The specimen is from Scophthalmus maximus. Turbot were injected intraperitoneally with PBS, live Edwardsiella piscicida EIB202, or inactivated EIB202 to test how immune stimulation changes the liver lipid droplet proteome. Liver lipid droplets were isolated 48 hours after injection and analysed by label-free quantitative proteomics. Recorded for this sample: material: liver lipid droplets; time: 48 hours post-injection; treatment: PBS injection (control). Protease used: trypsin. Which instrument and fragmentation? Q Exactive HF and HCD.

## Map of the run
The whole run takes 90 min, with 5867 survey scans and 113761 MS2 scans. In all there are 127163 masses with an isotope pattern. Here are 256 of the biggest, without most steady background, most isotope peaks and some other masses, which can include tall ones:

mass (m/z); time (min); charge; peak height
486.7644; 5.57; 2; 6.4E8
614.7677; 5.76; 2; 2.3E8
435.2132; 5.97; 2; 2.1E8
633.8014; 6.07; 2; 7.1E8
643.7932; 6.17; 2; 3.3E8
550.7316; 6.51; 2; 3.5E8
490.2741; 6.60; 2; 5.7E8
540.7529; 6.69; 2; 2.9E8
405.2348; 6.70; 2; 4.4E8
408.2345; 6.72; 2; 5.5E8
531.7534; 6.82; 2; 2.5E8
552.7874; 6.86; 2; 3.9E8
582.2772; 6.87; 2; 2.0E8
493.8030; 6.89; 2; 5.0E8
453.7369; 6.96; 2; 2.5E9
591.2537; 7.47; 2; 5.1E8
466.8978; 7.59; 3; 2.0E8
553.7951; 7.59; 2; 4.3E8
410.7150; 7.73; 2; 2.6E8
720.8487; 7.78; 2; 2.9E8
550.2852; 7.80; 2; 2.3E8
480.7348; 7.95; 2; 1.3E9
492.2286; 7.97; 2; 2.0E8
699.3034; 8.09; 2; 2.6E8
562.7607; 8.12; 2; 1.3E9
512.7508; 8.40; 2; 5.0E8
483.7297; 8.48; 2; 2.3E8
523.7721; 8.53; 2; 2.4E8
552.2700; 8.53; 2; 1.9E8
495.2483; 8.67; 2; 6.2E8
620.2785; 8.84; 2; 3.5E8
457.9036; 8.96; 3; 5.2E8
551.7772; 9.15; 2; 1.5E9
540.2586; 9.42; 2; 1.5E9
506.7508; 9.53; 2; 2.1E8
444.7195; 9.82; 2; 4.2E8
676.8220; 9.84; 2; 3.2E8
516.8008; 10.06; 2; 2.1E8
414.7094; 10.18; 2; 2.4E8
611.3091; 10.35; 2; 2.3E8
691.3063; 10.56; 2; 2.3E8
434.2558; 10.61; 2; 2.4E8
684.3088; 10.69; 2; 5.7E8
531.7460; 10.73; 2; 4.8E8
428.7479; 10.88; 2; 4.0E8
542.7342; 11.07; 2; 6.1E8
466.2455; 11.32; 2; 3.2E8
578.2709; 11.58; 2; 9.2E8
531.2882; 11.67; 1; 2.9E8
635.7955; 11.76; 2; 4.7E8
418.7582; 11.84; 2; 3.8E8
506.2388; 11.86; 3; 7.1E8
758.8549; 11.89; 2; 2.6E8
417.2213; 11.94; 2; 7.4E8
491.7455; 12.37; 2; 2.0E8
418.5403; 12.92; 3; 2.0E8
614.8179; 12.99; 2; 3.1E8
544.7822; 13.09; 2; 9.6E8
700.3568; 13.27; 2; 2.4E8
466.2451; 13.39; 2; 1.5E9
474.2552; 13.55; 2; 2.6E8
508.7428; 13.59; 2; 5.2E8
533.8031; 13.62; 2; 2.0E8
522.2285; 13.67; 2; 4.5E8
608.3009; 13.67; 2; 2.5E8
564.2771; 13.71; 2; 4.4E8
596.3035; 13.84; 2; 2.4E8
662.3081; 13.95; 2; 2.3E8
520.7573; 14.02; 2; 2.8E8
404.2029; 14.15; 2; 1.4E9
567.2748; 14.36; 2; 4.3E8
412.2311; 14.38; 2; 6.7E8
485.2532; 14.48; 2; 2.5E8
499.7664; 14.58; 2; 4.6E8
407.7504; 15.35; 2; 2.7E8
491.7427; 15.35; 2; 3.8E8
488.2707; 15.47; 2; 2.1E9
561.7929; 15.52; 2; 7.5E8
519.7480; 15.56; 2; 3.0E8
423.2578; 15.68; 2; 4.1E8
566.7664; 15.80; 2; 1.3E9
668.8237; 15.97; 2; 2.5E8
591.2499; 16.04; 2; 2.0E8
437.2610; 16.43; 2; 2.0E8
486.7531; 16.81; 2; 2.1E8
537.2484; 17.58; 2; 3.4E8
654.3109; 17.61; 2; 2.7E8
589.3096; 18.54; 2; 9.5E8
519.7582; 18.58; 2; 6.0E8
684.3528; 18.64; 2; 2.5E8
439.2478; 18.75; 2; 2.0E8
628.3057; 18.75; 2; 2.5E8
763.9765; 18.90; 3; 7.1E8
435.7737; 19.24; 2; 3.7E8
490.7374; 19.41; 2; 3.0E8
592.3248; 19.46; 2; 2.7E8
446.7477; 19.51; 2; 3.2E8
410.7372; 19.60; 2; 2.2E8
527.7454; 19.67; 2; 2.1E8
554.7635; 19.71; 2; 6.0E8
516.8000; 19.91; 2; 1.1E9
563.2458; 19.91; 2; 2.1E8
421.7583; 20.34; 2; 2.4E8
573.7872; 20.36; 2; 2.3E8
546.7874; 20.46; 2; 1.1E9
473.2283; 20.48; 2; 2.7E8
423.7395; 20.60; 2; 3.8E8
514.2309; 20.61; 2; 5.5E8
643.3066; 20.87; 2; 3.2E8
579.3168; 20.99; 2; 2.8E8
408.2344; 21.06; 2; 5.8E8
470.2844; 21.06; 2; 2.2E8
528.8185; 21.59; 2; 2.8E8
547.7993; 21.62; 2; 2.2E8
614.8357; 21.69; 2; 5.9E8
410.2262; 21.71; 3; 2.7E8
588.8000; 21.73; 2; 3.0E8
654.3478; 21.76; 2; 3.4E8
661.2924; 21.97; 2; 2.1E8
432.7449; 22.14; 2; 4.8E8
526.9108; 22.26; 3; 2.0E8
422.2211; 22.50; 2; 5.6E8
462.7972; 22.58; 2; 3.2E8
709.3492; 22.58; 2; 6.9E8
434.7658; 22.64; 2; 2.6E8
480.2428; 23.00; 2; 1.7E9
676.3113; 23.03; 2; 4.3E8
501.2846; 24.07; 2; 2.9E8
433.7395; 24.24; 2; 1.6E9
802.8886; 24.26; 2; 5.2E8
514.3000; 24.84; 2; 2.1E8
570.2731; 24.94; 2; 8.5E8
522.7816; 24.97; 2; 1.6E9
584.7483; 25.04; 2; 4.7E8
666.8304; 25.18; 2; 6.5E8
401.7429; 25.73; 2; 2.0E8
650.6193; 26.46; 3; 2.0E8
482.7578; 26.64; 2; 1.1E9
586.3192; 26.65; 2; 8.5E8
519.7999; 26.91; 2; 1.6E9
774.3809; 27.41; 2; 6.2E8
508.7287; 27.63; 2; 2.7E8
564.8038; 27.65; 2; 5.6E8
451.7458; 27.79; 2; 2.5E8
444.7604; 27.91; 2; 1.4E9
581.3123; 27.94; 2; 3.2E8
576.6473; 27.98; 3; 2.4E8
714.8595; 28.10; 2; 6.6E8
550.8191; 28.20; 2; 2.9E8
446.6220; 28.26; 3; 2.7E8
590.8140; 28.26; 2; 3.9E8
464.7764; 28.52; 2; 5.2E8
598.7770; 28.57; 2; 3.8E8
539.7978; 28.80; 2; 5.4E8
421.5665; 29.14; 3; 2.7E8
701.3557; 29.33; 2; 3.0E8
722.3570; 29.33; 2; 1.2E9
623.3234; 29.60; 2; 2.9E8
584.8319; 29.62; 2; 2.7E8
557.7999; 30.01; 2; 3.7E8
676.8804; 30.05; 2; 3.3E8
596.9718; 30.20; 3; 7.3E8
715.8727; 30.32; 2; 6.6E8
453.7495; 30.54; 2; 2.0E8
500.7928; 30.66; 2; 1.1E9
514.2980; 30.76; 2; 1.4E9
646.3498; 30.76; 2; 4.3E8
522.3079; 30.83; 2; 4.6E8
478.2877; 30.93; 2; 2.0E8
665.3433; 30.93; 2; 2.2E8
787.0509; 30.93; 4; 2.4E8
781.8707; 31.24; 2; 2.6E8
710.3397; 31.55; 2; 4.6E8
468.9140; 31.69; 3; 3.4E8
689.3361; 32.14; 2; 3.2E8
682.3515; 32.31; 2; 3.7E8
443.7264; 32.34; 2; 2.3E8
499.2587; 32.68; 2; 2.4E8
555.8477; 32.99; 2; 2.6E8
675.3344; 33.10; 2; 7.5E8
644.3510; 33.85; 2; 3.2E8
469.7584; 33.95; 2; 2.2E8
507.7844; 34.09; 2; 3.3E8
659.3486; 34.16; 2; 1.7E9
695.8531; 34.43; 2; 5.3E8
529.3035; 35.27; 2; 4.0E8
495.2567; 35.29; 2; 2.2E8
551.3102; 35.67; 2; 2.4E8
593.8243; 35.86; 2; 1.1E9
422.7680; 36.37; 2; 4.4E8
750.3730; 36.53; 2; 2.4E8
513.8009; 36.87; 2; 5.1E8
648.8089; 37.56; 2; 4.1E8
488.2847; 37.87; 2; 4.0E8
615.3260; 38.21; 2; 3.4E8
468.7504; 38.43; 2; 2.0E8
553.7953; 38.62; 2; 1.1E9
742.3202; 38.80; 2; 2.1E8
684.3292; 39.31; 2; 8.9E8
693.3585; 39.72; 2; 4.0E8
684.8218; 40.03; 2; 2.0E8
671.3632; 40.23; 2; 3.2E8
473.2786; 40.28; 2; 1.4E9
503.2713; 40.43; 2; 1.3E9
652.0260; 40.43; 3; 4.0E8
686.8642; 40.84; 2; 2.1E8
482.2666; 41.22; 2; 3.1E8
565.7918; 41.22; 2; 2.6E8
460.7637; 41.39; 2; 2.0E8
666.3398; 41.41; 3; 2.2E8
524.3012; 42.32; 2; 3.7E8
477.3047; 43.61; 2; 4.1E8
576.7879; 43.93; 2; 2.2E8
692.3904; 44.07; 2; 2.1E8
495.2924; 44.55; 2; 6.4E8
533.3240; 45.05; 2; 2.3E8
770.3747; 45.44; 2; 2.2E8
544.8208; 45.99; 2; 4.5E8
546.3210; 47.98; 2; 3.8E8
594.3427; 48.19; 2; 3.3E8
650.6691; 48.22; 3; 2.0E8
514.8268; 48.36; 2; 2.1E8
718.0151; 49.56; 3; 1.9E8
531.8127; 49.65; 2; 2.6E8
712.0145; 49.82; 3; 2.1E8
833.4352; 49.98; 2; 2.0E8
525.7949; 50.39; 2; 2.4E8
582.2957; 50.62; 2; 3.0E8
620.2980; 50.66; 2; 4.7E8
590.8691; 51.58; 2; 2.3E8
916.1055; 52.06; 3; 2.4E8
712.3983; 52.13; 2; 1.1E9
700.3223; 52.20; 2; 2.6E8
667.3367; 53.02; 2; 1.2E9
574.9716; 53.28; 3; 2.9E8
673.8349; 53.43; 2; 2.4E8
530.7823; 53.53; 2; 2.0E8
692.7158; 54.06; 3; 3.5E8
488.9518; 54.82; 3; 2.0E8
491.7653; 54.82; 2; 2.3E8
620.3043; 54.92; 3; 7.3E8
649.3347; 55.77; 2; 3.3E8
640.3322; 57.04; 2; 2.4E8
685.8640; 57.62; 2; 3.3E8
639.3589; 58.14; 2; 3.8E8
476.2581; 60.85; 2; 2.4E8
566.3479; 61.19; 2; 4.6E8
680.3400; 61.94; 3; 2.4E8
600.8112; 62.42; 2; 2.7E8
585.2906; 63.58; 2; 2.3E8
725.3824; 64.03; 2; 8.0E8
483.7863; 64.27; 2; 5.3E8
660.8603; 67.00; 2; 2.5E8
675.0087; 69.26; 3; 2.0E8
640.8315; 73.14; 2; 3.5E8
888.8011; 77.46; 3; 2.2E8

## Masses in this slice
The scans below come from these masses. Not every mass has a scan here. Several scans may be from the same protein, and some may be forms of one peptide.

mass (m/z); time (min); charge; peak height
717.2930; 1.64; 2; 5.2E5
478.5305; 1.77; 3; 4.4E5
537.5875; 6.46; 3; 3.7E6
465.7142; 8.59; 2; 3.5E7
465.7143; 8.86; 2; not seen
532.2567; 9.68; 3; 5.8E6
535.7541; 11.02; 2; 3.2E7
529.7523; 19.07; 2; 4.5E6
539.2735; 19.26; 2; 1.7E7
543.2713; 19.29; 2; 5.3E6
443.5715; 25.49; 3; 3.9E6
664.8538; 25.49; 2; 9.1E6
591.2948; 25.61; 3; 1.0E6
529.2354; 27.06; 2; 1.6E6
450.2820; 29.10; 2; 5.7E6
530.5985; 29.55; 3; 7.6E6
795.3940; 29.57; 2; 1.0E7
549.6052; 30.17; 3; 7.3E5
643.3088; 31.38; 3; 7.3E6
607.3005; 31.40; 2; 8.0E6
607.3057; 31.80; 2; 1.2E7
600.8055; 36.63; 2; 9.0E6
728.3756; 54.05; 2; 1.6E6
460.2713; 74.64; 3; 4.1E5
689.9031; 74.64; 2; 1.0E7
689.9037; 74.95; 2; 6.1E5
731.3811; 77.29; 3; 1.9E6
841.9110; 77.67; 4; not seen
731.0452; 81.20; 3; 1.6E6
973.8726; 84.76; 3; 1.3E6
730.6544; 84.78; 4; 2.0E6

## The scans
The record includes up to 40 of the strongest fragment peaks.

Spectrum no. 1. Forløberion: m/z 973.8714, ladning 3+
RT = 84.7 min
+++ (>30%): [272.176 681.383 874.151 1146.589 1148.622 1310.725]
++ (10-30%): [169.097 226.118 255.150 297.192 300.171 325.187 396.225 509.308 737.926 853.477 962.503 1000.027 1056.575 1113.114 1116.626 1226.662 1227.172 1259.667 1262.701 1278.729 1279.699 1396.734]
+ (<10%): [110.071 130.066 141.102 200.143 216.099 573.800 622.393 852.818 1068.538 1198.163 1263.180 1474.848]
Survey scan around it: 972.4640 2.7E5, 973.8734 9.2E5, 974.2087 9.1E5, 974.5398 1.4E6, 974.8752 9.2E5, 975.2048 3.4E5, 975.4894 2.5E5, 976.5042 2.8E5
Plausible peptides:
#1 WLPAGVALLQM[+15.9949]ITIHLPSPVTAQQYR (very likely, 90%)
What each peak is:
immonium H: 110.071
int(PA-CO): 141.102
int(PA): 169.097
int(PAG): 226.118
a2: 272.176
b2: 300.171
int(PAGV): 325.187
int(PAGVA): 396.225
int(PAGVAL): 509.308
y10++: 573.800
y15-H2O++: 853.477
y24+++: 874.151
y8: 962.503
y17++: 1000.027
y18++: 1056.575
y19++: 1113.114
y20-CH4SO++: 1116.626
y10: 1146.589
y20++: 1148.622
y21++: 1198.163
y22++: 1226.662
y22++ isotope: 1227.172
y11: 1259.667
y24++: 1310.725
y12: 1396.734

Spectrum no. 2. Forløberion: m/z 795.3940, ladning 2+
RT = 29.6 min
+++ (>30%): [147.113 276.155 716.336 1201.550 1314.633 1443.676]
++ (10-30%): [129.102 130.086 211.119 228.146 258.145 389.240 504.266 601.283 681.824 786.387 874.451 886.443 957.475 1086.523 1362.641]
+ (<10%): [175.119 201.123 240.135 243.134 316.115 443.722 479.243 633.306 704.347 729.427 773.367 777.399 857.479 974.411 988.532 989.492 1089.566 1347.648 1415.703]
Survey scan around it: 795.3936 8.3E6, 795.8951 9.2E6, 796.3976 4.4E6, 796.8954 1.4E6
Plausible peptides:
#1 ARPFEDGLAEDIEK (near certain, 99%)
What each peak is:
y1-H2O: 129.102
y1-NH3: 130.086
y1: 147.113
b2-NH3: 211.119
b2: 228.146
int(IE): 243.134
y2-H2O: 258.145
y2: 276.155
int(AED): 316.115
y3: 389.240
b8++: 443.722
b9++: 479.243
y4: 504.266
b11++: 601.283
y5: 633.306
y12++: 681.824
y6: 704.347
b6: 716.336
precursor-H2O++: 786.387
y8: 874.451
b8: 886.443
b9: 957.475
b10: 1086.523
b11: 1201.550
b12: 1314.633
y12: 1362.641
b13: 1443.676

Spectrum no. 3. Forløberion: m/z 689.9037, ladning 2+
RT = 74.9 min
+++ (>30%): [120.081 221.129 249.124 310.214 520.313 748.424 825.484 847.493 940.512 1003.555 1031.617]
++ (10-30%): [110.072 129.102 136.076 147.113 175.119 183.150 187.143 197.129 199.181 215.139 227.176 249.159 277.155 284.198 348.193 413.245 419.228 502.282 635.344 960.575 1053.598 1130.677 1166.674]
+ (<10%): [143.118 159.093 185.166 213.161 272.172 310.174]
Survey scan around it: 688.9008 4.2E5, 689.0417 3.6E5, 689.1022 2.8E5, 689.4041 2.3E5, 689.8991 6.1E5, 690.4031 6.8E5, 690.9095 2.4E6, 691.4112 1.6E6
Plausible peptides:
#1 TFVALVLDPIYK (near certain, 99%)
What each peak is:
immonium F: 120.081
y1-H2O: 129.102
immonium Y: 136.076
y1: 147.113
int(LV-CO): 185.166
int(LV): 213.161
a2: 221.129
b2: 249.124
int(IY-CO): 249.159
int(IY): 277.155
int(VAL): 284.198
y2: 310.174
b3: 348.193
b4: 419.228
y4: 520.313
y5: 635.344
y6: 748.424
y7: 847.493
y8: 960.575
y9: 1031.617
y10: 1130.677

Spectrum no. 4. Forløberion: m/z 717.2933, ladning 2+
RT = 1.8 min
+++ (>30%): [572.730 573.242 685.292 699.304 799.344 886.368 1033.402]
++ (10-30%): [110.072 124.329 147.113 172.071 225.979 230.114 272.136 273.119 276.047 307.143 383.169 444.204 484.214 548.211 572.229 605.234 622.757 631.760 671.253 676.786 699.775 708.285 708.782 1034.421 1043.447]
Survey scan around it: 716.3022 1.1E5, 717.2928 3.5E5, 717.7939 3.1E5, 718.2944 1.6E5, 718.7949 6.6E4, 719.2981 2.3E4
Plausible peptides:
#1 GNTQM[+15.9949]SPEEHC[+57.0215]K (near certain, 99%)
What each peak is:
immonium H: 110.072
y1: 147.113
b2: 172.071
int(TQ): 230.114
b3: 273.119
y2: 307.143
b4-H2O: 383.169
y3: 444.204
b5-CH4SO: 484.214
b5: 548.211
y9-H2O++: 572.229
y9-NH3++: 572.730
y4: 573.242
y10-H2O++: 622.757
y10++: 631.760
precursor-CH4SO++: 685.292
precursor-H2O++: 708.285
precursor-NH3++: 708.782
y6: 799.344
y7: 886.368
y8: 1033.402

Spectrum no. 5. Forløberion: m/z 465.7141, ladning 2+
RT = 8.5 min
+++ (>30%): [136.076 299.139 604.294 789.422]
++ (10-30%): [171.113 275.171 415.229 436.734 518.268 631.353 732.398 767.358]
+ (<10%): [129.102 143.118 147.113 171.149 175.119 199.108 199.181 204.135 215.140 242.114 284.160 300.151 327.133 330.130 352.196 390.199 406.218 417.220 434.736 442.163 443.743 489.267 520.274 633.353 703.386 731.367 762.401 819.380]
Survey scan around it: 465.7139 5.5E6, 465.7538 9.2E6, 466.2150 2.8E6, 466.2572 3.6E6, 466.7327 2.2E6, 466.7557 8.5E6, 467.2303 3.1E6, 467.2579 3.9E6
Plausible peptides:
#1 YYDVDAGK (near certain, 99%)
What each peak is:
y1-H2O: 129.102
immonium Y: 136.076
y1: 147.113
y2: 204.135
y3: 275.171
a2: 299.139
b2: 327.133
int(DVD): 330.130
y4: 390.199
b3: 442.163
y5: 489.267
y6: 604.294
y7: 767.358

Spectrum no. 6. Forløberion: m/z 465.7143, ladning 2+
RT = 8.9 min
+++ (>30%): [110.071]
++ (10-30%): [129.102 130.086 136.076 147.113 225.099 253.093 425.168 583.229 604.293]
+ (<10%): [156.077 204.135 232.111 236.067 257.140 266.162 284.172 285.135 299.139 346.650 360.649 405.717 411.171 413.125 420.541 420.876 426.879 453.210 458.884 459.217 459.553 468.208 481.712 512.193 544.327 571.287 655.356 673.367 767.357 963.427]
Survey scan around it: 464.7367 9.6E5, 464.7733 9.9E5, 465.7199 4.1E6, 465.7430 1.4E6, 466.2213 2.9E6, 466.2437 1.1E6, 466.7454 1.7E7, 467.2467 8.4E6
Same precursor as scan 5 and at about the same time. Shared peaks include that scan's y1, y2, y6 and y7.
Plausible peptides:
#1 YYDVDAGK (near certain, 99%)
What each peak is:
y1-H2O: 129.102
y1-NH3: 130.086
immonium Y: 136.076
y1: 147.113
y2: 204.135
a2: 299.139
y6: 604.293
y7: 767.357
Probably co-isolated: DHC[+57.0215]VAHELFHK/3 at m/z 464.89, with b2 253.093, y2 284.172, b3 413.125, b4 512.193, y4 544.327, b5 583.229, y5 673.367

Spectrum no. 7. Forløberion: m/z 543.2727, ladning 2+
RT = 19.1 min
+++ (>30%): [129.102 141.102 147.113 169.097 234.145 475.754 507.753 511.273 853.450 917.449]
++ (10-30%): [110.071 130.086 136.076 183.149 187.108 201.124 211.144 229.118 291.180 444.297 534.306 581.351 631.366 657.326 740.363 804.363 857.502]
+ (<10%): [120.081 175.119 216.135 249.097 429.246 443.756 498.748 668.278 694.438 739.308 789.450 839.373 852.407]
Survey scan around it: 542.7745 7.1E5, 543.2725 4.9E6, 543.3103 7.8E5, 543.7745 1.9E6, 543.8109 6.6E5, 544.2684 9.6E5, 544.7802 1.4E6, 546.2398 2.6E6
Plausible peptides:
#1 APLM[+15.9949]M[+15.9949]YISK (near certain, 99%)
What each peak is:
y1-H2O: 129.102
y1-NH3: 130.086
immonium Y: 136.076
a2: 141.102
y1: 147.113
b2: 169.097
int(PL-CO): 183.149
int(IS): 201.124
int(PL): 211.144
y2-H2O: 216.135
y2: 234.145
y8-CH4SO++: 475.754
y8-H2O++: 498.748
y8++: 507.753
precursor-CH4SO++: 511.273
y5: 657.326
int(PLM[+15.9949]M[+15.9949]Y): 668.278
y6-CH4SO: 740.363
y6: 804.363
b7: 852.407
y7-CH4SO: 853.450
y7: 917.449

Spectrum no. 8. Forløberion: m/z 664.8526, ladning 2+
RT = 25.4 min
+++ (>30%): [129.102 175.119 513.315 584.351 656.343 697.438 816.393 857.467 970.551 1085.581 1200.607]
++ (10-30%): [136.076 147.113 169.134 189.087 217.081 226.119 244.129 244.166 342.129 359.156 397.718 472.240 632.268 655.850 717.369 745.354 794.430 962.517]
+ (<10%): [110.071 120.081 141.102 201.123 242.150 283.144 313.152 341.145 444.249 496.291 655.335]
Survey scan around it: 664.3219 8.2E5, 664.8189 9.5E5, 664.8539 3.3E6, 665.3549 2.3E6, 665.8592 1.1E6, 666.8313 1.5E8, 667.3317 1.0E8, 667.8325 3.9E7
Plausible peptides:
#1 KDDLC[+57.0215]LAPIQR (near certain, 99%)
What each peak is:
y1: 175.119
b2-H2O: 226.119
int(IQ): 242.150
b2: 244.129
b3-H2O: 341.145
b3-NH3: 342.129
b3: 359.156
a4: 444.249
b4: 472.240
y4-NH3: 496.291
y4: 513.315
y5: 584.351
b5: 632.268
precursor-H2O++: 655.850
precursor-NH3++: 656.343
y6: 697.438
b6: 745.354
b7: 816.393
y7: 857.467
y8: 970.551
y9: 1085.581
y10: 1200.607

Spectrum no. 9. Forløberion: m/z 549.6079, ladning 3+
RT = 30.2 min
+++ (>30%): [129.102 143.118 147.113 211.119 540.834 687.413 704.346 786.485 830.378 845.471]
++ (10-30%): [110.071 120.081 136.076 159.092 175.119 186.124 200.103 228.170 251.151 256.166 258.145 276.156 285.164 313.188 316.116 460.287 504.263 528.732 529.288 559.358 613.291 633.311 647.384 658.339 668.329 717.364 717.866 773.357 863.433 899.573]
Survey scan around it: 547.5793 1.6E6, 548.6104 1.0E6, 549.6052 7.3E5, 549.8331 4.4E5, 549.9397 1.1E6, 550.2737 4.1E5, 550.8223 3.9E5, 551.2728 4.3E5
Against scan 2, the neutral mass is about 57.03 Da heavier. The peaks in common include that scan's y1, y2, y4, y5 and y6. Moved by the same mass: that scan's b6 to 773.357.
Plausible peptides:
#1 [+57.0215]-ARPFEDGLAEDIEK (likely, 65%)
What each peak is:
immonium F: 120.081
y1-H2O: 129.102
y1: 147.113
y2-H2O: 258.145
y2: 276.156
b2: 285.164
int(AED): 316.116
y4: 504.263
b4: 529.288
y5: 633.311
b5: 658.339
y6: 704.346
b6: 773.357
b7: 830.378

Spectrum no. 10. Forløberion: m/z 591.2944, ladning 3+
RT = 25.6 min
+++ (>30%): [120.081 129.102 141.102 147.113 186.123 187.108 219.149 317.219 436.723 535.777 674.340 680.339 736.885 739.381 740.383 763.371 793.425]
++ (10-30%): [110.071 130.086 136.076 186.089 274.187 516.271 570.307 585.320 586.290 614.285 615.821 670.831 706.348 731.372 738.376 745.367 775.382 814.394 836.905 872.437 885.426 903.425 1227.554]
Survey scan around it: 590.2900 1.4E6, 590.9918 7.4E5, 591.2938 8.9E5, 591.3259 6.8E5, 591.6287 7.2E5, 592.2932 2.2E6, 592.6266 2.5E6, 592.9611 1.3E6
Plausible peptides:
#1 VFNAIM[+15.9949]NFNKEETAK (very likely, 90%)
What each peak is:
immonium F: 120.081
y1-H2O: 129.102
y1-NH3: 130.086
y1: 147.113
a2: 219.149
y10++: 614.285
y11++: 670.831
b6-H2O: 674.340
y12++: 706.348
y13-CH4SO++: 731.372
y13++: 763.371
y14++: 836.905
y10: 1227.554

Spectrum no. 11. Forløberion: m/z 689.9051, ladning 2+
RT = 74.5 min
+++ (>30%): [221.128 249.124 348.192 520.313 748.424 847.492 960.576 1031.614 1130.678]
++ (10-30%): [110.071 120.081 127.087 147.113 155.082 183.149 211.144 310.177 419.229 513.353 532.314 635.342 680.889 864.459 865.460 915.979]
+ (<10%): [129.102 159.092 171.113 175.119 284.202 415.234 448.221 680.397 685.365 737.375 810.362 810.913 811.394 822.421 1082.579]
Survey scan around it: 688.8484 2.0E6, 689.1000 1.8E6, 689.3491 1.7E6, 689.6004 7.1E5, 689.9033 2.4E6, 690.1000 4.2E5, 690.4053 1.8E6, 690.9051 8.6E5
The same precursor as scan 3 and at about the same time. The peaks in common include that scan's y2, y4, y5, y6, y7, y8, y9 and y10.
Plausible peptides:
#1 TFVALVLDPIYK (near certain, 99%)
What each peak is:
immonium F: 120.081
y1-H2O: 129.102
y1: 147.113
int(VA): 171.113
int(PI-CO): 183.149
int(PI): 211.144
a2: 221.128
b2: 249.124
y2: 310.177
b3: 348.192
b4: 419.229
y4: 520.313
b5: 532.314
y5: 635.342
y6: 748.424
y7: 847.492
y8: 960.576
y9: 1031.614
y10: 1130.678

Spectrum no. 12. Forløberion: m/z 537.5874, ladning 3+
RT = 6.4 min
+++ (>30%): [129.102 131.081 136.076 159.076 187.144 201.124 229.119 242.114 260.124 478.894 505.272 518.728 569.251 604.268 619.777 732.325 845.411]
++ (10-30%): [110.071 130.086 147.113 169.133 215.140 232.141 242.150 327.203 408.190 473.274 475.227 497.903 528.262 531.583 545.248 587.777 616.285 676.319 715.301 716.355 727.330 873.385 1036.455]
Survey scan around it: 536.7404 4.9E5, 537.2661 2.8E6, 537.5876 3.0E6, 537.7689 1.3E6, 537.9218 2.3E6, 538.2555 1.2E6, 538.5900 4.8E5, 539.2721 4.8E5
Plausible peptides:
#1 TGTITTYEQAHNM[+15.9949]K (near certain, 99%)
What each peak is:
immonium H: 110.071
y1-H2O: 129.102
y1-NH3: 130.086
a2: 131.081
immonium Y: 136.076
y1: 147.113
b2: 159.076
int(TI-CO): 187.144
int(TI): 215.140
b3-H2O: 242.114
b3: 260.124
y3: 408.190
y8++: 518.728
precursor-H2O+++: 531.583
y4: 545.248
y9++: 569.251
y10-CH4SO++: 587.777
y5: 616.285
y10++: 619.777
y11++: 676.319
y7: 873.385
y8: 1036.455

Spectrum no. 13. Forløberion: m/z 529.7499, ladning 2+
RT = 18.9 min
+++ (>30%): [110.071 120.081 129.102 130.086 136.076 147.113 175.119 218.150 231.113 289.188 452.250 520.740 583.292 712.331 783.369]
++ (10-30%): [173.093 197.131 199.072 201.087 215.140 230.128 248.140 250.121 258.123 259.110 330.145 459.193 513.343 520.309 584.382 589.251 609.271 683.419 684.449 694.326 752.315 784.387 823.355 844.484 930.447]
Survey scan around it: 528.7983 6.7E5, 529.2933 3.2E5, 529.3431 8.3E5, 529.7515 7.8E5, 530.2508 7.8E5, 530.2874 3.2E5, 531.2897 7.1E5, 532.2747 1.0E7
Plausible peptides:
#1 QFAEMYAAK (very likely, 90%)
What each peak is:
immonium F: 120.081
y1-H2O: 129.102
y1-NH3: 130.086
immonium Y: 136.076
y1: 147.113
int(AE-CO): 173.093
int(AE): 201.087
y2: 218.150
a2: 248.140
b2-H2O: 258.123
b2-NH3: 259.110
y3: 289.188
b3-NH3: 330.145
y4: 452.250
b4-NH3: 459.193
precursor-H2O++: 520.740
y5: 583.292
b5-H2O: 589.251
y6-H2O: 694.326
y6: 712.331
b6-H2O: 752.315
y7: 783.369
b7-H2O: 823.355
y8: 930.447

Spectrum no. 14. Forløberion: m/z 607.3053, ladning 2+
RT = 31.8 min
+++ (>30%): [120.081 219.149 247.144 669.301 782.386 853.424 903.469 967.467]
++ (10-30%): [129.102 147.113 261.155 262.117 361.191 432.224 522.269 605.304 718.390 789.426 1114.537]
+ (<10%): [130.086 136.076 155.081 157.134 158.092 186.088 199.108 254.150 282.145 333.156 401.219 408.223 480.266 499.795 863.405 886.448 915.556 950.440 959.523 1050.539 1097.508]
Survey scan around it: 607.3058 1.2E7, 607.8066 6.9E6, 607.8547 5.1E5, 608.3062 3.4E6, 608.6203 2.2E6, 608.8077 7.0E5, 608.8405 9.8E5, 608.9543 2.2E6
Plausible peptides:
#1 VFNAIM[+15.9949]NFNK (near certain, 99%)
What each peak is:
immonium F: 120.081
y1-H2O: 129.102
y1-NH3: 130.086
y1: 147.113
int(NA-CO): 158.092
int(NA): 186.088
a2: 219.149
b2: 247.144
y2: 261.155
int(FN): 262.117
int(FNA): 333.156
b3: 361.191
y3: 408.223
b4: 432.224
y4: 522.269
y5-CH4SO: 605.304
y5: 669.301
y6-CH4SO: 718.390
y6: 782.386
y7-CH4SO: 789.426
y7: 853.424
y8-CH4SO: 903.469
y8-NH3: 950.440
y8: 967.467
y9-CH4SO: 1050.539
y9-NH3: 1097.508
y9: 1114.537

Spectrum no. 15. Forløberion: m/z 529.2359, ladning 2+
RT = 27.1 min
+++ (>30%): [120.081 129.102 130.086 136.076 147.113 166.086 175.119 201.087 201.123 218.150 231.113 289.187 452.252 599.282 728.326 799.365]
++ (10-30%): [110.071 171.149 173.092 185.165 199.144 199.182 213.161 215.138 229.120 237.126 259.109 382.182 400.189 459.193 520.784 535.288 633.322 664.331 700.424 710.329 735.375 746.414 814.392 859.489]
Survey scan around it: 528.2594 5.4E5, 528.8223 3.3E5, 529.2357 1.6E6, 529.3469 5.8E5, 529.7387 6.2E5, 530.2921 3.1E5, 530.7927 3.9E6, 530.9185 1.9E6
Against scan 13, this peptide measures about 1.03 Da lighter. The peaks in common include that scan's y1, y2, y3 and y4.
Plausible peptides:
#1 [-17.0265]-QFAEM[+15.9949]YAAK (near certain, 99%)
What each peak is:
immonium F: 120.081
y1-H2O: 129.102
y1-NH3: 130.086
immonium Y: 136.076
y1: 147.113
int(AE-CO): 173.092
int(AE): 201.087
y2-NH3: 201.123
y2: 218.150
a2: 231.113
b2: 259.109
y3: 289.187
y7++: 400.189
y4: 452.252
b4: 459.193
y5-CH4SO: 535.288
y5: 599.282
y6-CH4SO: 664.331
y6-H2O: 710.329
y6: 728.326
y7: 799.365

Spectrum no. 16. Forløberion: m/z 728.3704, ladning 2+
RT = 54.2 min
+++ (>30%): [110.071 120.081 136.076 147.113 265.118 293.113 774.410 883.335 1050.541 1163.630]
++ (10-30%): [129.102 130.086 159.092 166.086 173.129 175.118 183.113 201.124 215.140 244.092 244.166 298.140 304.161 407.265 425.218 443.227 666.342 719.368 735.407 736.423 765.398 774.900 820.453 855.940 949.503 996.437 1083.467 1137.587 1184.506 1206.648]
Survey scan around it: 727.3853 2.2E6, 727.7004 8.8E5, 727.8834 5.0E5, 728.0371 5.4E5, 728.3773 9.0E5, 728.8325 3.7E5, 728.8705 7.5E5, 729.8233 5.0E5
Plausible peptides:
#1 YELTENDLAFIK (near certain, 99%)
What each peak is:
immonium F: 120.081
y1-H2O: 129.102
y1-NH3: 130.086
immonium Y: 136.076
y1: 147.113
int(LT): 215.140
int(EN): 244.092
a2: 265.118
b2: 293.113
y3: 407.265
precursor-H2O++: 719.368
y7: 820.453
y8: 949.503
y9: 1050.541
y10: 1163.630

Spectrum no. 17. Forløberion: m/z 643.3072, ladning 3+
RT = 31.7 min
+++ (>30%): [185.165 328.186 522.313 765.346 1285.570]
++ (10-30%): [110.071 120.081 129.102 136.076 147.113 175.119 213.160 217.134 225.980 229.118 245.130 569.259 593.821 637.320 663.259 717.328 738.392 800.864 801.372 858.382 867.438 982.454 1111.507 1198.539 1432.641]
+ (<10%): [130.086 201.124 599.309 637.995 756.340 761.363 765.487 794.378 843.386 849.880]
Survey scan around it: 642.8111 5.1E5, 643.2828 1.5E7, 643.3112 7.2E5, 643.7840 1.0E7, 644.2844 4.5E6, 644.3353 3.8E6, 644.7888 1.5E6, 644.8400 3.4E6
Plausible peptides:
#1 VIDAPFSSEDESEPLHR (near certain, 99%)
What each peak is:
immonium H: 110.071
immonium F: 120.081
y1: 175.119
a2: 185.165
int(ID-CO): 201.124
b2: 213.160
int(PF-CO): 217.134
int(ID): 229.118
int(PF): 245.130
b3: 328.186
y4: 522.313
y6: 738.392
y13-H2O++: 756.340
y13++: 765.346
y14++: 800.864
y14++ isotope: 801.372
y15-NH3++: 849.880
y15++: 858.382
y7: 867.438
y8: 982.454
y9: 1111.507
y10: 1198.539
y11: 1285.570
y12: 1432.641

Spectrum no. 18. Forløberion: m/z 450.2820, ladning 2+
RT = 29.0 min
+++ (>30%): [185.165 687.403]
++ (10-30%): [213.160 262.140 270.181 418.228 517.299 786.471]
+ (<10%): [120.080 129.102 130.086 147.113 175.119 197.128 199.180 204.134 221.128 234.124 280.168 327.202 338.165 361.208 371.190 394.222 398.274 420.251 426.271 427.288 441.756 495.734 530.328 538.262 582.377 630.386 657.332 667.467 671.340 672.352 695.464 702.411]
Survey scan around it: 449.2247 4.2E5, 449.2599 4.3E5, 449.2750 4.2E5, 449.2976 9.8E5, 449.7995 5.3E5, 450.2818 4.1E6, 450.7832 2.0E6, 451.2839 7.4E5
Plausible peptides:
#1 IVGLVGVDK (near certain, 99%)
What each peak is:
y1-H2O: 129.102
y1-NH3: 130.086
y1: 147.113
a2: 185.165
b2: 213.160
y2: 262.140
b3: 270.181
int(GLVG): 327.202
y3: 361.208
int(VGVD): 371.190
y4: 418.228
y5: 517.299
y6: 630.386
y7: 687.403
y8: 786.471

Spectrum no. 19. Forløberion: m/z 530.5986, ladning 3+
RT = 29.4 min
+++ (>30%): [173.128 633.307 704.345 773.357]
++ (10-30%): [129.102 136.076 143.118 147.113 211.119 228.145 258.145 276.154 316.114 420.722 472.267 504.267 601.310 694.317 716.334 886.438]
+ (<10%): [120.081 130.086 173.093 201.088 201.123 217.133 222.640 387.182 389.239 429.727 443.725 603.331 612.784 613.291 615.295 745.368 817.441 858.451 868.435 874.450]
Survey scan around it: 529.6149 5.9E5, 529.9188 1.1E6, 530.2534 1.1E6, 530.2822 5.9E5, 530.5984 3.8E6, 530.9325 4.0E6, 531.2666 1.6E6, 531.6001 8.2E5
The same neutral mass as scan 2, at another charge and at about the same time. Shared peaks include that scan's b8++, y1, y2, y3, y4, y5, y6 and y8.
Plausible peptides:
#1 ARPFEDGLAEDIEK (near certain, 99%)
What each peak is:
immonium F: 120.081
y1-H2O: 129.102
y1-NH3: 130.086
y1: 147.113
int(AE-CO): 173.093
int(AE): 201.088
b2-NH3: 211.119
b2: 228.145
y2-H2O: 258.145
y2: 276.154
int(AED): 316.114
b7++: 387.182
y3: 389.239
b8++: 443.725
b4: 472.267
y4: 504.267
b5: 601.310
y5-H2O: 615.295
y5: 633.307
y6: 704.345
b6: 716.334
b7: 773.357
a8: 858.451
b8-H2O: 868.435
y8: 874.450
b8: 886.438

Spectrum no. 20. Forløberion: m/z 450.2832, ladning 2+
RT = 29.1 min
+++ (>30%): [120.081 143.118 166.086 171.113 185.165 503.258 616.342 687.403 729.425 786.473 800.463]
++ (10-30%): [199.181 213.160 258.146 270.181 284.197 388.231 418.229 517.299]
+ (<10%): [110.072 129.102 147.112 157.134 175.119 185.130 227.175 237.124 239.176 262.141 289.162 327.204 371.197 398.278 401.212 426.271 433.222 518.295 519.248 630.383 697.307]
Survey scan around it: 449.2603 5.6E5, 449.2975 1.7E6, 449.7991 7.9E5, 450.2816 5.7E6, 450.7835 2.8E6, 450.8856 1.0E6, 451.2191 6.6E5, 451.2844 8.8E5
Same precursor as scan 18 and at about the same time. Shared peaks include that scan's b3, y1, y2, y4, y5, y6, y7 and y8.
Plausible peptides:
#1 IVGLVGVDK (near certain, 99%)
What each peak is:
y1-H2O: 129.102
y1: 147.112
a2: 185.165
b2: 213.160
y2: 262.141
b3: 270.181
int(GLVG): 327.204
y4: 418.229
y5: 517.299
y6: 630.383
y7: 687.403
y8: 786.473

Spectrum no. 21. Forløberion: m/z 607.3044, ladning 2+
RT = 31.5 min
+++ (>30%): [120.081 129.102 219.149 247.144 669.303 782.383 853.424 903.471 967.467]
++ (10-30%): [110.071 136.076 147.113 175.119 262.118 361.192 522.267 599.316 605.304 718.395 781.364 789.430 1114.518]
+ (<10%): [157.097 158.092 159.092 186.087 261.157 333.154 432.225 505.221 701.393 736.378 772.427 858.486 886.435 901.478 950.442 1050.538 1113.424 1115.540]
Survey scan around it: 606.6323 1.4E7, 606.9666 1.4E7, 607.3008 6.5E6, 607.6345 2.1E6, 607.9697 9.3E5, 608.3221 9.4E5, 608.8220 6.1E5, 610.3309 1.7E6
The same precursor as scan 14 and at about the same time. Recurring here: that scan's b4, y1, y2, y4, y5, y6, y7 and y8.
Plausible peptides:
#1 VFNAIM[+15.9949]NFNK (near certain, 99%)
What each peak is:
immonium F: 120.081
y1-H2O: 129.102
y1: 147.113
int(NA-CO): 158.092
int(NA): 186.087
a2: 219.149
b2: 247.144
y2: 261.157
int(FN): 262.118
int(FNA): 333.154
b3: 361.192
b4: 432.225
y4: 522.267
y5-CH4SO: 605.304
y5: 669.303
y6: 782.383
y7-CH4SO: 789.430
y7: 853.424
y8-CH4SO: 903.471
y8-NH3: 950.442
y8: 967.467
y9-CH4SO: 1050.538

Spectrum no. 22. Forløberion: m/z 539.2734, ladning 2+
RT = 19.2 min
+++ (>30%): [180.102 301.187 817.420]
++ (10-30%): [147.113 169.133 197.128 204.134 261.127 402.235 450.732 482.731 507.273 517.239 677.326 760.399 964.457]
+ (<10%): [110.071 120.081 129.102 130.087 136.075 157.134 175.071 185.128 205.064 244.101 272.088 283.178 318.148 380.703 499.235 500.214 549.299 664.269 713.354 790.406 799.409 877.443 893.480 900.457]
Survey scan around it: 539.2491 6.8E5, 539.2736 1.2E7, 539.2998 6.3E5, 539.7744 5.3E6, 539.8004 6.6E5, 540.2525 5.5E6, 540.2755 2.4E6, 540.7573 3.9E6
Plausible peptides:
#1 IM[+15.9949]GPNFTPGK (near certain, 99%)
What each peak is:
immonium F: 120.081
y1-H2O: 129.102
y1-NH3: 130.087
y1: 147.113
b2-CH4SO: 197.128
y2: 204.134
int(M[+15.9949]G): 205.064
b2: 261.127
y3-H2O: 283.178
y3: 301.187
b3: 318.148
y7++: 380.703
y4: 402.235
y9-CH4SO++: 450.732
y9++: 482.731
precursor-CH4SO++: 507.273
y5: 549.299
y7: 760.399
y8-H2O: 799.409
y8: 817.420
y9-CH4SO: 900.457
y9: 964.457

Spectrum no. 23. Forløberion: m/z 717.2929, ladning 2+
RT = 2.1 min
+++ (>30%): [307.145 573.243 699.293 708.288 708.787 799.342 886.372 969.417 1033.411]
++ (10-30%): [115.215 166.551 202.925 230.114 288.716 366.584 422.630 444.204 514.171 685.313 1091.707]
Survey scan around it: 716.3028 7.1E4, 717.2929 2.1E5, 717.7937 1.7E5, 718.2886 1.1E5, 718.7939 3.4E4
Same precursor as scan 4 and at about the same time. Recurring here: scan 4's y2, y3, y4, y6, y7 and y8.
Plausible peptides:
#1 GNTQM[+15.9949]SPEEHC[+57.0215]K (near certain, 99%)
What each peak is:
int(TQ): 230.114
y2: 307.145
y3: 444.204
y4: 573.243
precursor-H2O++: 708.288
precursor-NH3++: 708.787
y6: 799.342
y7: 886.372
y8-CH4SO: 969.417
y8: 1033.411

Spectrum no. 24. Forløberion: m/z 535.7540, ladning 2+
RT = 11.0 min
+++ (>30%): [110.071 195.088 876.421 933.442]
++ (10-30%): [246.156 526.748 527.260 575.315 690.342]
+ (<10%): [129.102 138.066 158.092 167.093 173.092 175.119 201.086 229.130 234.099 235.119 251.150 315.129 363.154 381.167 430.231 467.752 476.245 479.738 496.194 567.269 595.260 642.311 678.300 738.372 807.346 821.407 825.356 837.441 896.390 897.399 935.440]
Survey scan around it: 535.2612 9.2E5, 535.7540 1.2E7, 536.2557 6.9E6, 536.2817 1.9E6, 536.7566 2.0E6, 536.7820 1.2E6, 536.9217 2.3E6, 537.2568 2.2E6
Plausible peptides:
#1 HGWDVTEAR (near certain, 99%)
What each peak is:
immonium H: 110.071
y1-NH3: 158.092
a2: 167.093
int(EA-CO): 173.092
y1: 175.119
b2: 195.088
int(EA): 201.086
y2-NH3: 229.130
y2: 246.156
b3-H2O: 363.154
b3: 381.167
y4: 476.245
b4: 496.194
precursor-H2O++: 526.748
a5: 567.269
y5: 575.315
b5: 595.260
b6-H2O: 678.300
y6: 690.342
b7-H2O: 807.346
b7: 825.356
y7: 876.421
b8: 896.390
b8 isotope: 897.399
y8: 933.442

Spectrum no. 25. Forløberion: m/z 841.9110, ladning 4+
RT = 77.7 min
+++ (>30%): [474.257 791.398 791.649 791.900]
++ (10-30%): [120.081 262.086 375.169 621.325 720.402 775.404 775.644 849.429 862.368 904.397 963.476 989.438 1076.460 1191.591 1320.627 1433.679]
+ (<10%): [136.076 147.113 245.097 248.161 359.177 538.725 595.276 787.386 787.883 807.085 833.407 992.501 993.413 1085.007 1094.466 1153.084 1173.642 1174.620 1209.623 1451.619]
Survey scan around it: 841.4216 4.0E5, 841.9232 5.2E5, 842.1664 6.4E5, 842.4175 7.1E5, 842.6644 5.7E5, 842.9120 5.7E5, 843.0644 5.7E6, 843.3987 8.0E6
Plausible peptides:
#1 SDPM[+15.9949]VQC[+57.0215]IIEESGEHIIAGAGELHLEIC[+57.0215]LK (toss-up, 60%)
What each peak is:
y1: 147.113
y28++++: 791.398
y28++++ isotope: 791.649
y28++++ 2nd isotope: 791.900
y21++: 1153.084
y22++: 1209.623

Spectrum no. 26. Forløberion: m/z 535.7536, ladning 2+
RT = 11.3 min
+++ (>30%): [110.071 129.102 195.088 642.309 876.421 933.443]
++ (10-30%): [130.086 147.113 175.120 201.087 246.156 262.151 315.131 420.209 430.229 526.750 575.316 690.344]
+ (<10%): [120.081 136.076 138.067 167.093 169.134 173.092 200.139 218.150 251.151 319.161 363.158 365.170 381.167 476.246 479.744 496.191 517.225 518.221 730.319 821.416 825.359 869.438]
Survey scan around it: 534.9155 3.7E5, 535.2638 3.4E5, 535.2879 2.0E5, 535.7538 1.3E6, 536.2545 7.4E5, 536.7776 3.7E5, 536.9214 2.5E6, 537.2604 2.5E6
The same precursor as scan 24 and at about the same time. Recurring here: that scan's b7, y1, y2, y4, y5, y6, y7 and y8.
Plausible peptides:
#1 HGWDVTEAR (near certain, 99%)
What each peak is:
immonium H: 110.071
a2: 167.093
y1: 175.120
b2: 195.088
y2: 246.156
b3-H2O: 363.158
b3: 381.167
y4: 476.246
b4: 496.191
precursor-H2O++: 526.750
y5: 575.316
y6: 690.344
b7: 825.359
y7: 876.421
y8: 933.443
Probably co-isolated: AENIPDPDAK/2 at m/z 535.26, with y1 147.113, b2 201.087, y2 218.150, b3 315.131, y4 430.229, y6 642.309, y8 869.438

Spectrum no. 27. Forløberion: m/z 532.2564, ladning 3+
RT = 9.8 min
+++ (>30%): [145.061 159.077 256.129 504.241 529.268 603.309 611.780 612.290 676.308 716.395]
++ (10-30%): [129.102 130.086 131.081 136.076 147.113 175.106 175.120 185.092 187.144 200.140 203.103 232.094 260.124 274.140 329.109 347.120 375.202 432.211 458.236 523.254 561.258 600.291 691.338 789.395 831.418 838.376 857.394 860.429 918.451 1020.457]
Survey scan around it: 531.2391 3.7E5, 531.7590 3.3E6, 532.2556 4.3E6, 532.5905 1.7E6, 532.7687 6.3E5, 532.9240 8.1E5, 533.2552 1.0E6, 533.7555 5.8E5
Compared with scan 12, the neutral mass is about 15.99 Da lighter. Shared peaks include that scan's b2, b3 and y1. Shifted by that mass, divided by the ion's charge: scan 12's y5 to 600.291, y7 to 857.394, y8 to 1020.457, y9++ to 561.258, y10++ to 611.780.
Plausible peptides:
#1 TGTITTYEQAHNMK (near certain, 99%)
What each peak is:
y1-H2O: 129.102
y1-NH3: 130.086
a2: 131.081
immonium Y: 136.076
y1: 147.113
b2: 159.077
b3: 260.124
y9++: 561.258
y5: 600.291
y10++: 611.780
y7: 857.394
y8: 1020.457
Probably co-isolated: SGSDLVEAER/2 at m/z 531.76, with b2 145.061, y1 175.120, b3 232.094, b4 347.120, y3 375.202, y4 504.241, y5 603.309, y6 716.395, y7 831.418, y8 918.451

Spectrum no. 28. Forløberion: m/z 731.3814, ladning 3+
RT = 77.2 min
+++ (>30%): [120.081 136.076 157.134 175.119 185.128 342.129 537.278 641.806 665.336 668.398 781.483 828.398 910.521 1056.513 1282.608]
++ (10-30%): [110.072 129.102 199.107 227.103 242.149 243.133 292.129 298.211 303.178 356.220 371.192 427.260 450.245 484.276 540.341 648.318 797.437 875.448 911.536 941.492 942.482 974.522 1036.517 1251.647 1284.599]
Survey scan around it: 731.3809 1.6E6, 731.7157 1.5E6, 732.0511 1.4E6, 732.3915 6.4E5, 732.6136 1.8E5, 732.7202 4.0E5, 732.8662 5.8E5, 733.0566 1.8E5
Plausible peptides:
#1 ALLELQIEPEDLYQSFQR (near certain, 99%)
What each peak is:
immonium F: 120.081
immonium Y: 136.076
a2: 157.134
y1: 175.119
b2: 185.128
int(EP-CO): 199.107
int(EP): 227.103
int(LQ): 242.149
int(LE): 243.133
int(YQ): 292.129
b3: 298.211
y2: 303.178
int(PED): 342.129
int(ELQ): 371.192
b4: 427.260
y3: 450.245
int(LELQ): 484.276
y4: 537.278
b5: 540.341
y10++: 641.806
y5: 665.336
b6: 668.398
b7: 781.483
y6: 828.398
b8: 910.521
y7: 941.492
y8: 1056.513
b11: 1251.647
y10: 1282.608
Probably co-isolated: IIEVSHWGNIAVEETIDLR/3 at m/z 732.06, with b3 356.220, y7 875.448, y8 974.522, b9 1036.517

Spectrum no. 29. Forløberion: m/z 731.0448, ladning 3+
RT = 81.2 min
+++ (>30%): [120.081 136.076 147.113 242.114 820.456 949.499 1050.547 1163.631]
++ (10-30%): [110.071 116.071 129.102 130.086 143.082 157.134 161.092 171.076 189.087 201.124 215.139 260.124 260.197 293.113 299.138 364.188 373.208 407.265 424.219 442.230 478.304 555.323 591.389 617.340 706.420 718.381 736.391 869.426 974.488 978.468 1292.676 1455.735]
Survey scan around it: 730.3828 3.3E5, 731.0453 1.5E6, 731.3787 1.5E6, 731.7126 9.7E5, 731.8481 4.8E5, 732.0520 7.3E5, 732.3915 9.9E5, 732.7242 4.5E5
Relative to scan 16, this peptide measures about 735.39 Da heavier. Shared peaks include scan 16's y1, y3, y7, y8, y9 and y10.
Plausible peptides:
#1 STAISLYYELTENDLAFIK (near certain, 99%)
What each peak is:
immonium F: 120.081
y1-H2O: 129.102
y1-NH3: 130.086
immonium Y: 136.076
y1: 147.113
a2: 161.092
b2-H2O: 171.076
b2: 189.087
int(IS): 201.124
int(LT): 215.139
b3-H2O: 242.114
b3: 260.124
y2: 260.197
int(YE): 293.113
int(SLY): 364.188
b4: 373.208
y3: 407.265
b5-H2O: 442.230
y4: 478.304
y5: 591.389
y6: 706.420
b7-H2O: 718.381
b7: 736.391
y7: 820.456
y8: 949.499
y9: 1050.547
y10: 1163.631
y11: 1292.676
y12: 1455.735

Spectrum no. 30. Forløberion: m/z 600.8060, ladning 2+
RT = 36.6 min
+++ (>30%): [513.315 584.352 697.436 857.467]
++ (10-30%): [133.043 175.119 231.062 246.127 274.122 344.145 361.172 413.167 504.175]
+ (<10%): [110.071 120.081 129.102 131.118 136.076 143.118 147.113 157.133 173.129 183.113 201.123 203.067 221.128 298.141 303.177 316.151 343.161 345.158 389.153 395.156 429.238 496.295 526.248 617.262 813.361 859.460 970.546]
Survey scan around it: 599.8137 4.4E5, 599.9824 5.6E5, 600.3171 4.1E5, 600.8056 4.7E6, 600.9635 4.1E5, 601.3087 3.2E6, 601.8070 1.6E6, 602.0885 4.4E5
Relative to scan 8, this peptide measures about 128.09 Da lighter. Recurring here: that scan's y1, y4, y5, y6, y7 and y8. Shifted by that mass: that scan's b3 to 231.062 (b2 here), b4 to 344.145 (b3 here), b5 to 504.175 (b4 here), b6 to 617.262 (b5 here).
Plausible peptides:
#1 DDLC[+57.0215]LAPIQR (near certain, 99%)
What each peak is:
immonium C(cam): 133.043
y1: 175.119
a2: 203.067
b2: 231.062
int(LC[+57.0215]-CO): 246.127
int(LC[+57.0215]): 274.122
y2: 303.177
a3: 316.151
b3: 344.145
int(C[+57.0215]LA): 345.158
y7++: 429.238
b4: 504.175
y4: 513.315
y5: 584.352
b5: 617.262
y6: 697.436
y7: 857.467
y8: 970.546

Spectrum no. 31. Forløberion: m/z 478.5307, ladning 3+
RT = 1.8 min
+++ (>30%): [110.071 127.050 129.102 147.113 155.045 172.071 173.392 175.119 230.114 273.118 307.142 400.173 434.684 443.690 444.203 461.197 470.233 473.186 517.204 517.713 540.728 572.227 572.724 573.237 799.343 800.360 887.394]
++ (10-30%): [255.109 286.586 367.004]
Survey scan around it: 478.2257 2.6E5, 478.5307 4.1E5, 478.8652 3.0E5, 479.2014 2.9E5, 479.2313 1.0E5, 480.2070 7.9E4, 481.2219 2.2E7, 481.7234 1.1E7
Same neutral mass as scan 23, at another charge and at about the same time. The peaks in common include scan 23's y2, y3, y4 and y6.
Plausible peptides:
#1 GNTQM[+15.9949]SPEEHC[+57.0215]K (near certain, 99%)
What each peak is:
immonium H: 110.071
y1-H2O: 129.102
y1: 147.113
b2-NH3: 155.045
b2: 172.071
int(TQ): 230.114
b3-H2O: 255.109
b3: 273.118
y2: 307.142
y6++: 400.173
y7-H2O++: 434.684
y7++: 443.690
y3: 444.203
y8++: 517.204
y9-H2O++: 572.227
y9-NH3++: 572.724
y4: 573.237
y6: 799.343

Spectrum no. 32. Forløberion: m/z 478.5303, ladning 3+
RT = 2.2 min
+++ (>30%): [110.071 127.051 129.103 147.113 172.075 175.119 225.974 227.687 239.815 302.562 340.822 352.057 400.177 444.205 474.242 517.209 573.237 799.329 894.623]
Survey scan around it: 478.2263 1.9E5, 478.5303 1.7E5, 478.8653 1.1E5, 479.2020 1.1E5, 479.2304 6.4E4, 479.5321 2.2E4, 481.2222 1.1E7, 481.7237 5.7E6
Same precursor as scan 31 and at about the same time. Shared peaks include scan 31's b2, y1, y3, y4, y6, y6++ and y8++.
Plausible peptides:
#1 GNTQM[+15.9949]SPEEHC[+57.0215]K (near certain, 99%)
What each peak is:
immonium H: 110.071
y1-H2O: 129.103
y1: 147.113
b2: 172.075
y6++: 400.177
y3: 444.205
y8++: 517.209
y4: 573.237
y6: 799.329

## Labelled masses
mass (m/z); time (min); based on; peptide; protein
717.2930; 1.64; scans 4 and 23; GNTQM[+15.9949]SPEEHC[+57.0215]K; Tr-type G domain-containing protein (A0A6A4TET7)
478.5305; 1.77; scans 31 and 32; GNTQM[+15.9949]SPEEHC[+57.0215]K; Tr-type G domain-containing protein (A0A6A4TET7)
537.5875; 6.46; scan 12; TGTITTYEQAHNM[+15.9949]K; Tr-type G domain-containing protein (A0A6A4TET7)
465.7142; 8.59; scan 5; YYDVDAGK; Tr-type G domain-containing protein (A0A6A4TET7)
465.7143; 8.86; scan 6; YYDVDAGK; Tr-type G domain-containing protein (A0A6A4TET7)
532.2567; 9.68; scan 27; TGTITTYEQAHNMK; Tr-type G domain-containing protein (A0A6A4TET7)
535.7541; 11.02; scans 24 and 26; HGWDVTEAR; Tr-type G domain-containing protein (A0A6A4TET7)
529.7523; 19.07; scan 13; QFAEMYAAK; Tr-type G domain-containing protein (A0A6A4TET7)
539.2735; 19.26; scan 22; IM[+15.9949]GPNFTPGK; Tr-type G domain-containing protein (A0A6A4TET7)
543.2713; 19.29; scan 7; APLM[+15.9949]M[+15.9949]YISK; Tr-type G domain-containing protein (A0A6A4TET7)
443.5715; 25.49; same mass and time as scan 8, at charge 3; KDDLC[+57.0215]LAPIQR; Tr-type G domain-containing protein (A0A6A4TET7)
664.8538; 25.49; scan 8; KDDLC[+57.0215]LAPIQR; Tr-type G domain-containing protein (A0A6A4TET7)
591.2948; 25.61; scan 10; VFNAIM[+15.9949]NFNKEETAK; Tr-type G domain-containing protein (A0A6A4TET7)
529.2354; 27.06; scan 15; [-17.0265]-QFAEM[+15.9949]YAAK; Tr-type G domain-containing protein (A0A6A4TET7)
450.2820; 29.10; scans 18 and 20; IVGLVGVDK; Tr-type G domain-containing protein (A0A6A4TET7)
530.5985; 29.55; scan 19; ARPFEDGLAEDIEK; Tr-type G domain-containing protein (A0A6A4TET7)
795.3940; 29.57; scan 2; ARPFEDGLAEDIEK; Tr-type G domain-containing protein (A0A6A4TET7)
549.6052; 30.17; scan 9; [+57.0215]-ARPFEDGLAEDIEK (uncertain); Tr-type G domain-containing protein (A0A6A4TET7), if the peptide is right
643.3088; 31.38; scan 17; VIDAPFSSEDESEPLHR; Tr-type G domain-containing protein (A0A6A4TET7)
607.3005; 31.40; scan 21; VFNAIM[+15.9949]NFNK; Tr-type G domain-containing protein (A0A6A4TET7)
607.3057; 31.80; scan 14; VFNAIM[+15.9949]NFNK; Tr-type G domain-containing protein (A0A6A4TET7)
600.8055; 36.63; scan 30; DDLC[+57.0215]LAPIQR; Tr-type G domain-containing protein (A0A6A4TET7)
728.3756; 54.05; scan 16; YELTENDLAFIK; Tr-type G domain-containing protein (A0A6A4TET7)
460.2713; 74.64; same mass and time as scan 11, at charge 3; TFVALVLDPIYK; Tr-type G domain-containing protein (A0A6A4TET7)
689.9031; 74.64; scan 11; TFVALVLDPIYK; Tr-type G domain-containing protein (A0A6A4TET7)
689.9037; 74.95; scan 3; TFVALVLDPIYK; Tr-type G domain-containing protein (A0A6A4TET7)
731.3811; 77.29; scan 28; ALLELQIEPEDLYQSFQR; Tr-type G domain-containing protein (A0A6A4TET7)
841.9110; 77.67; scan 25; SDPM[+15.9949]VQC[+57.0215]IIEESGEHIIAGAGELHLEIC[+57.0215]LK (uncertain); Tr-type G domain-containing protein (A0A6A4TET7), if the peptide is right
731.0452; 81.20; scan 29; STAISLYYELTENDLAFIK; Tr-type G domain-containing protein (A0A6A4TET7)
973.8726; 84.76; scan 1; WLPAGVALLQM[+15.9949]ITIHLPSPVTAQQYR; Tr-type G domain-containing protein (A0A6A4TET7)
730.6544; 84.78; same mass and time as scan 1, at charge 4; WLPAGVALLQM[+15.9949]ITIHLPSPVTAQQYR; Tr-type G domain-containing protein (A0A6A4TET7)

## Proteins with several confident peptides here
- Scans 1, 2, 3, 4, 5, 6, 7, 8, 10, 11, 12, 13, 14, 15, 16, 17, 18, 19, 20, 21, 22, 23, 24, 26, 27, 28, 29, 30, 31 and 32: 19 peptides of Tr-type G domain-containing protein (F2P81_005812, A0A6A4TET7). These scans cover residues 366-382, 557-575, 648-665, 711-719, 724-735, 749-756, 772-798, 827-852, 876-884, 913-933, 953-961, 966-979, 1090-1103 and 1123-1131 of its 1342 residues. Scans 9 and 25 may belong here too.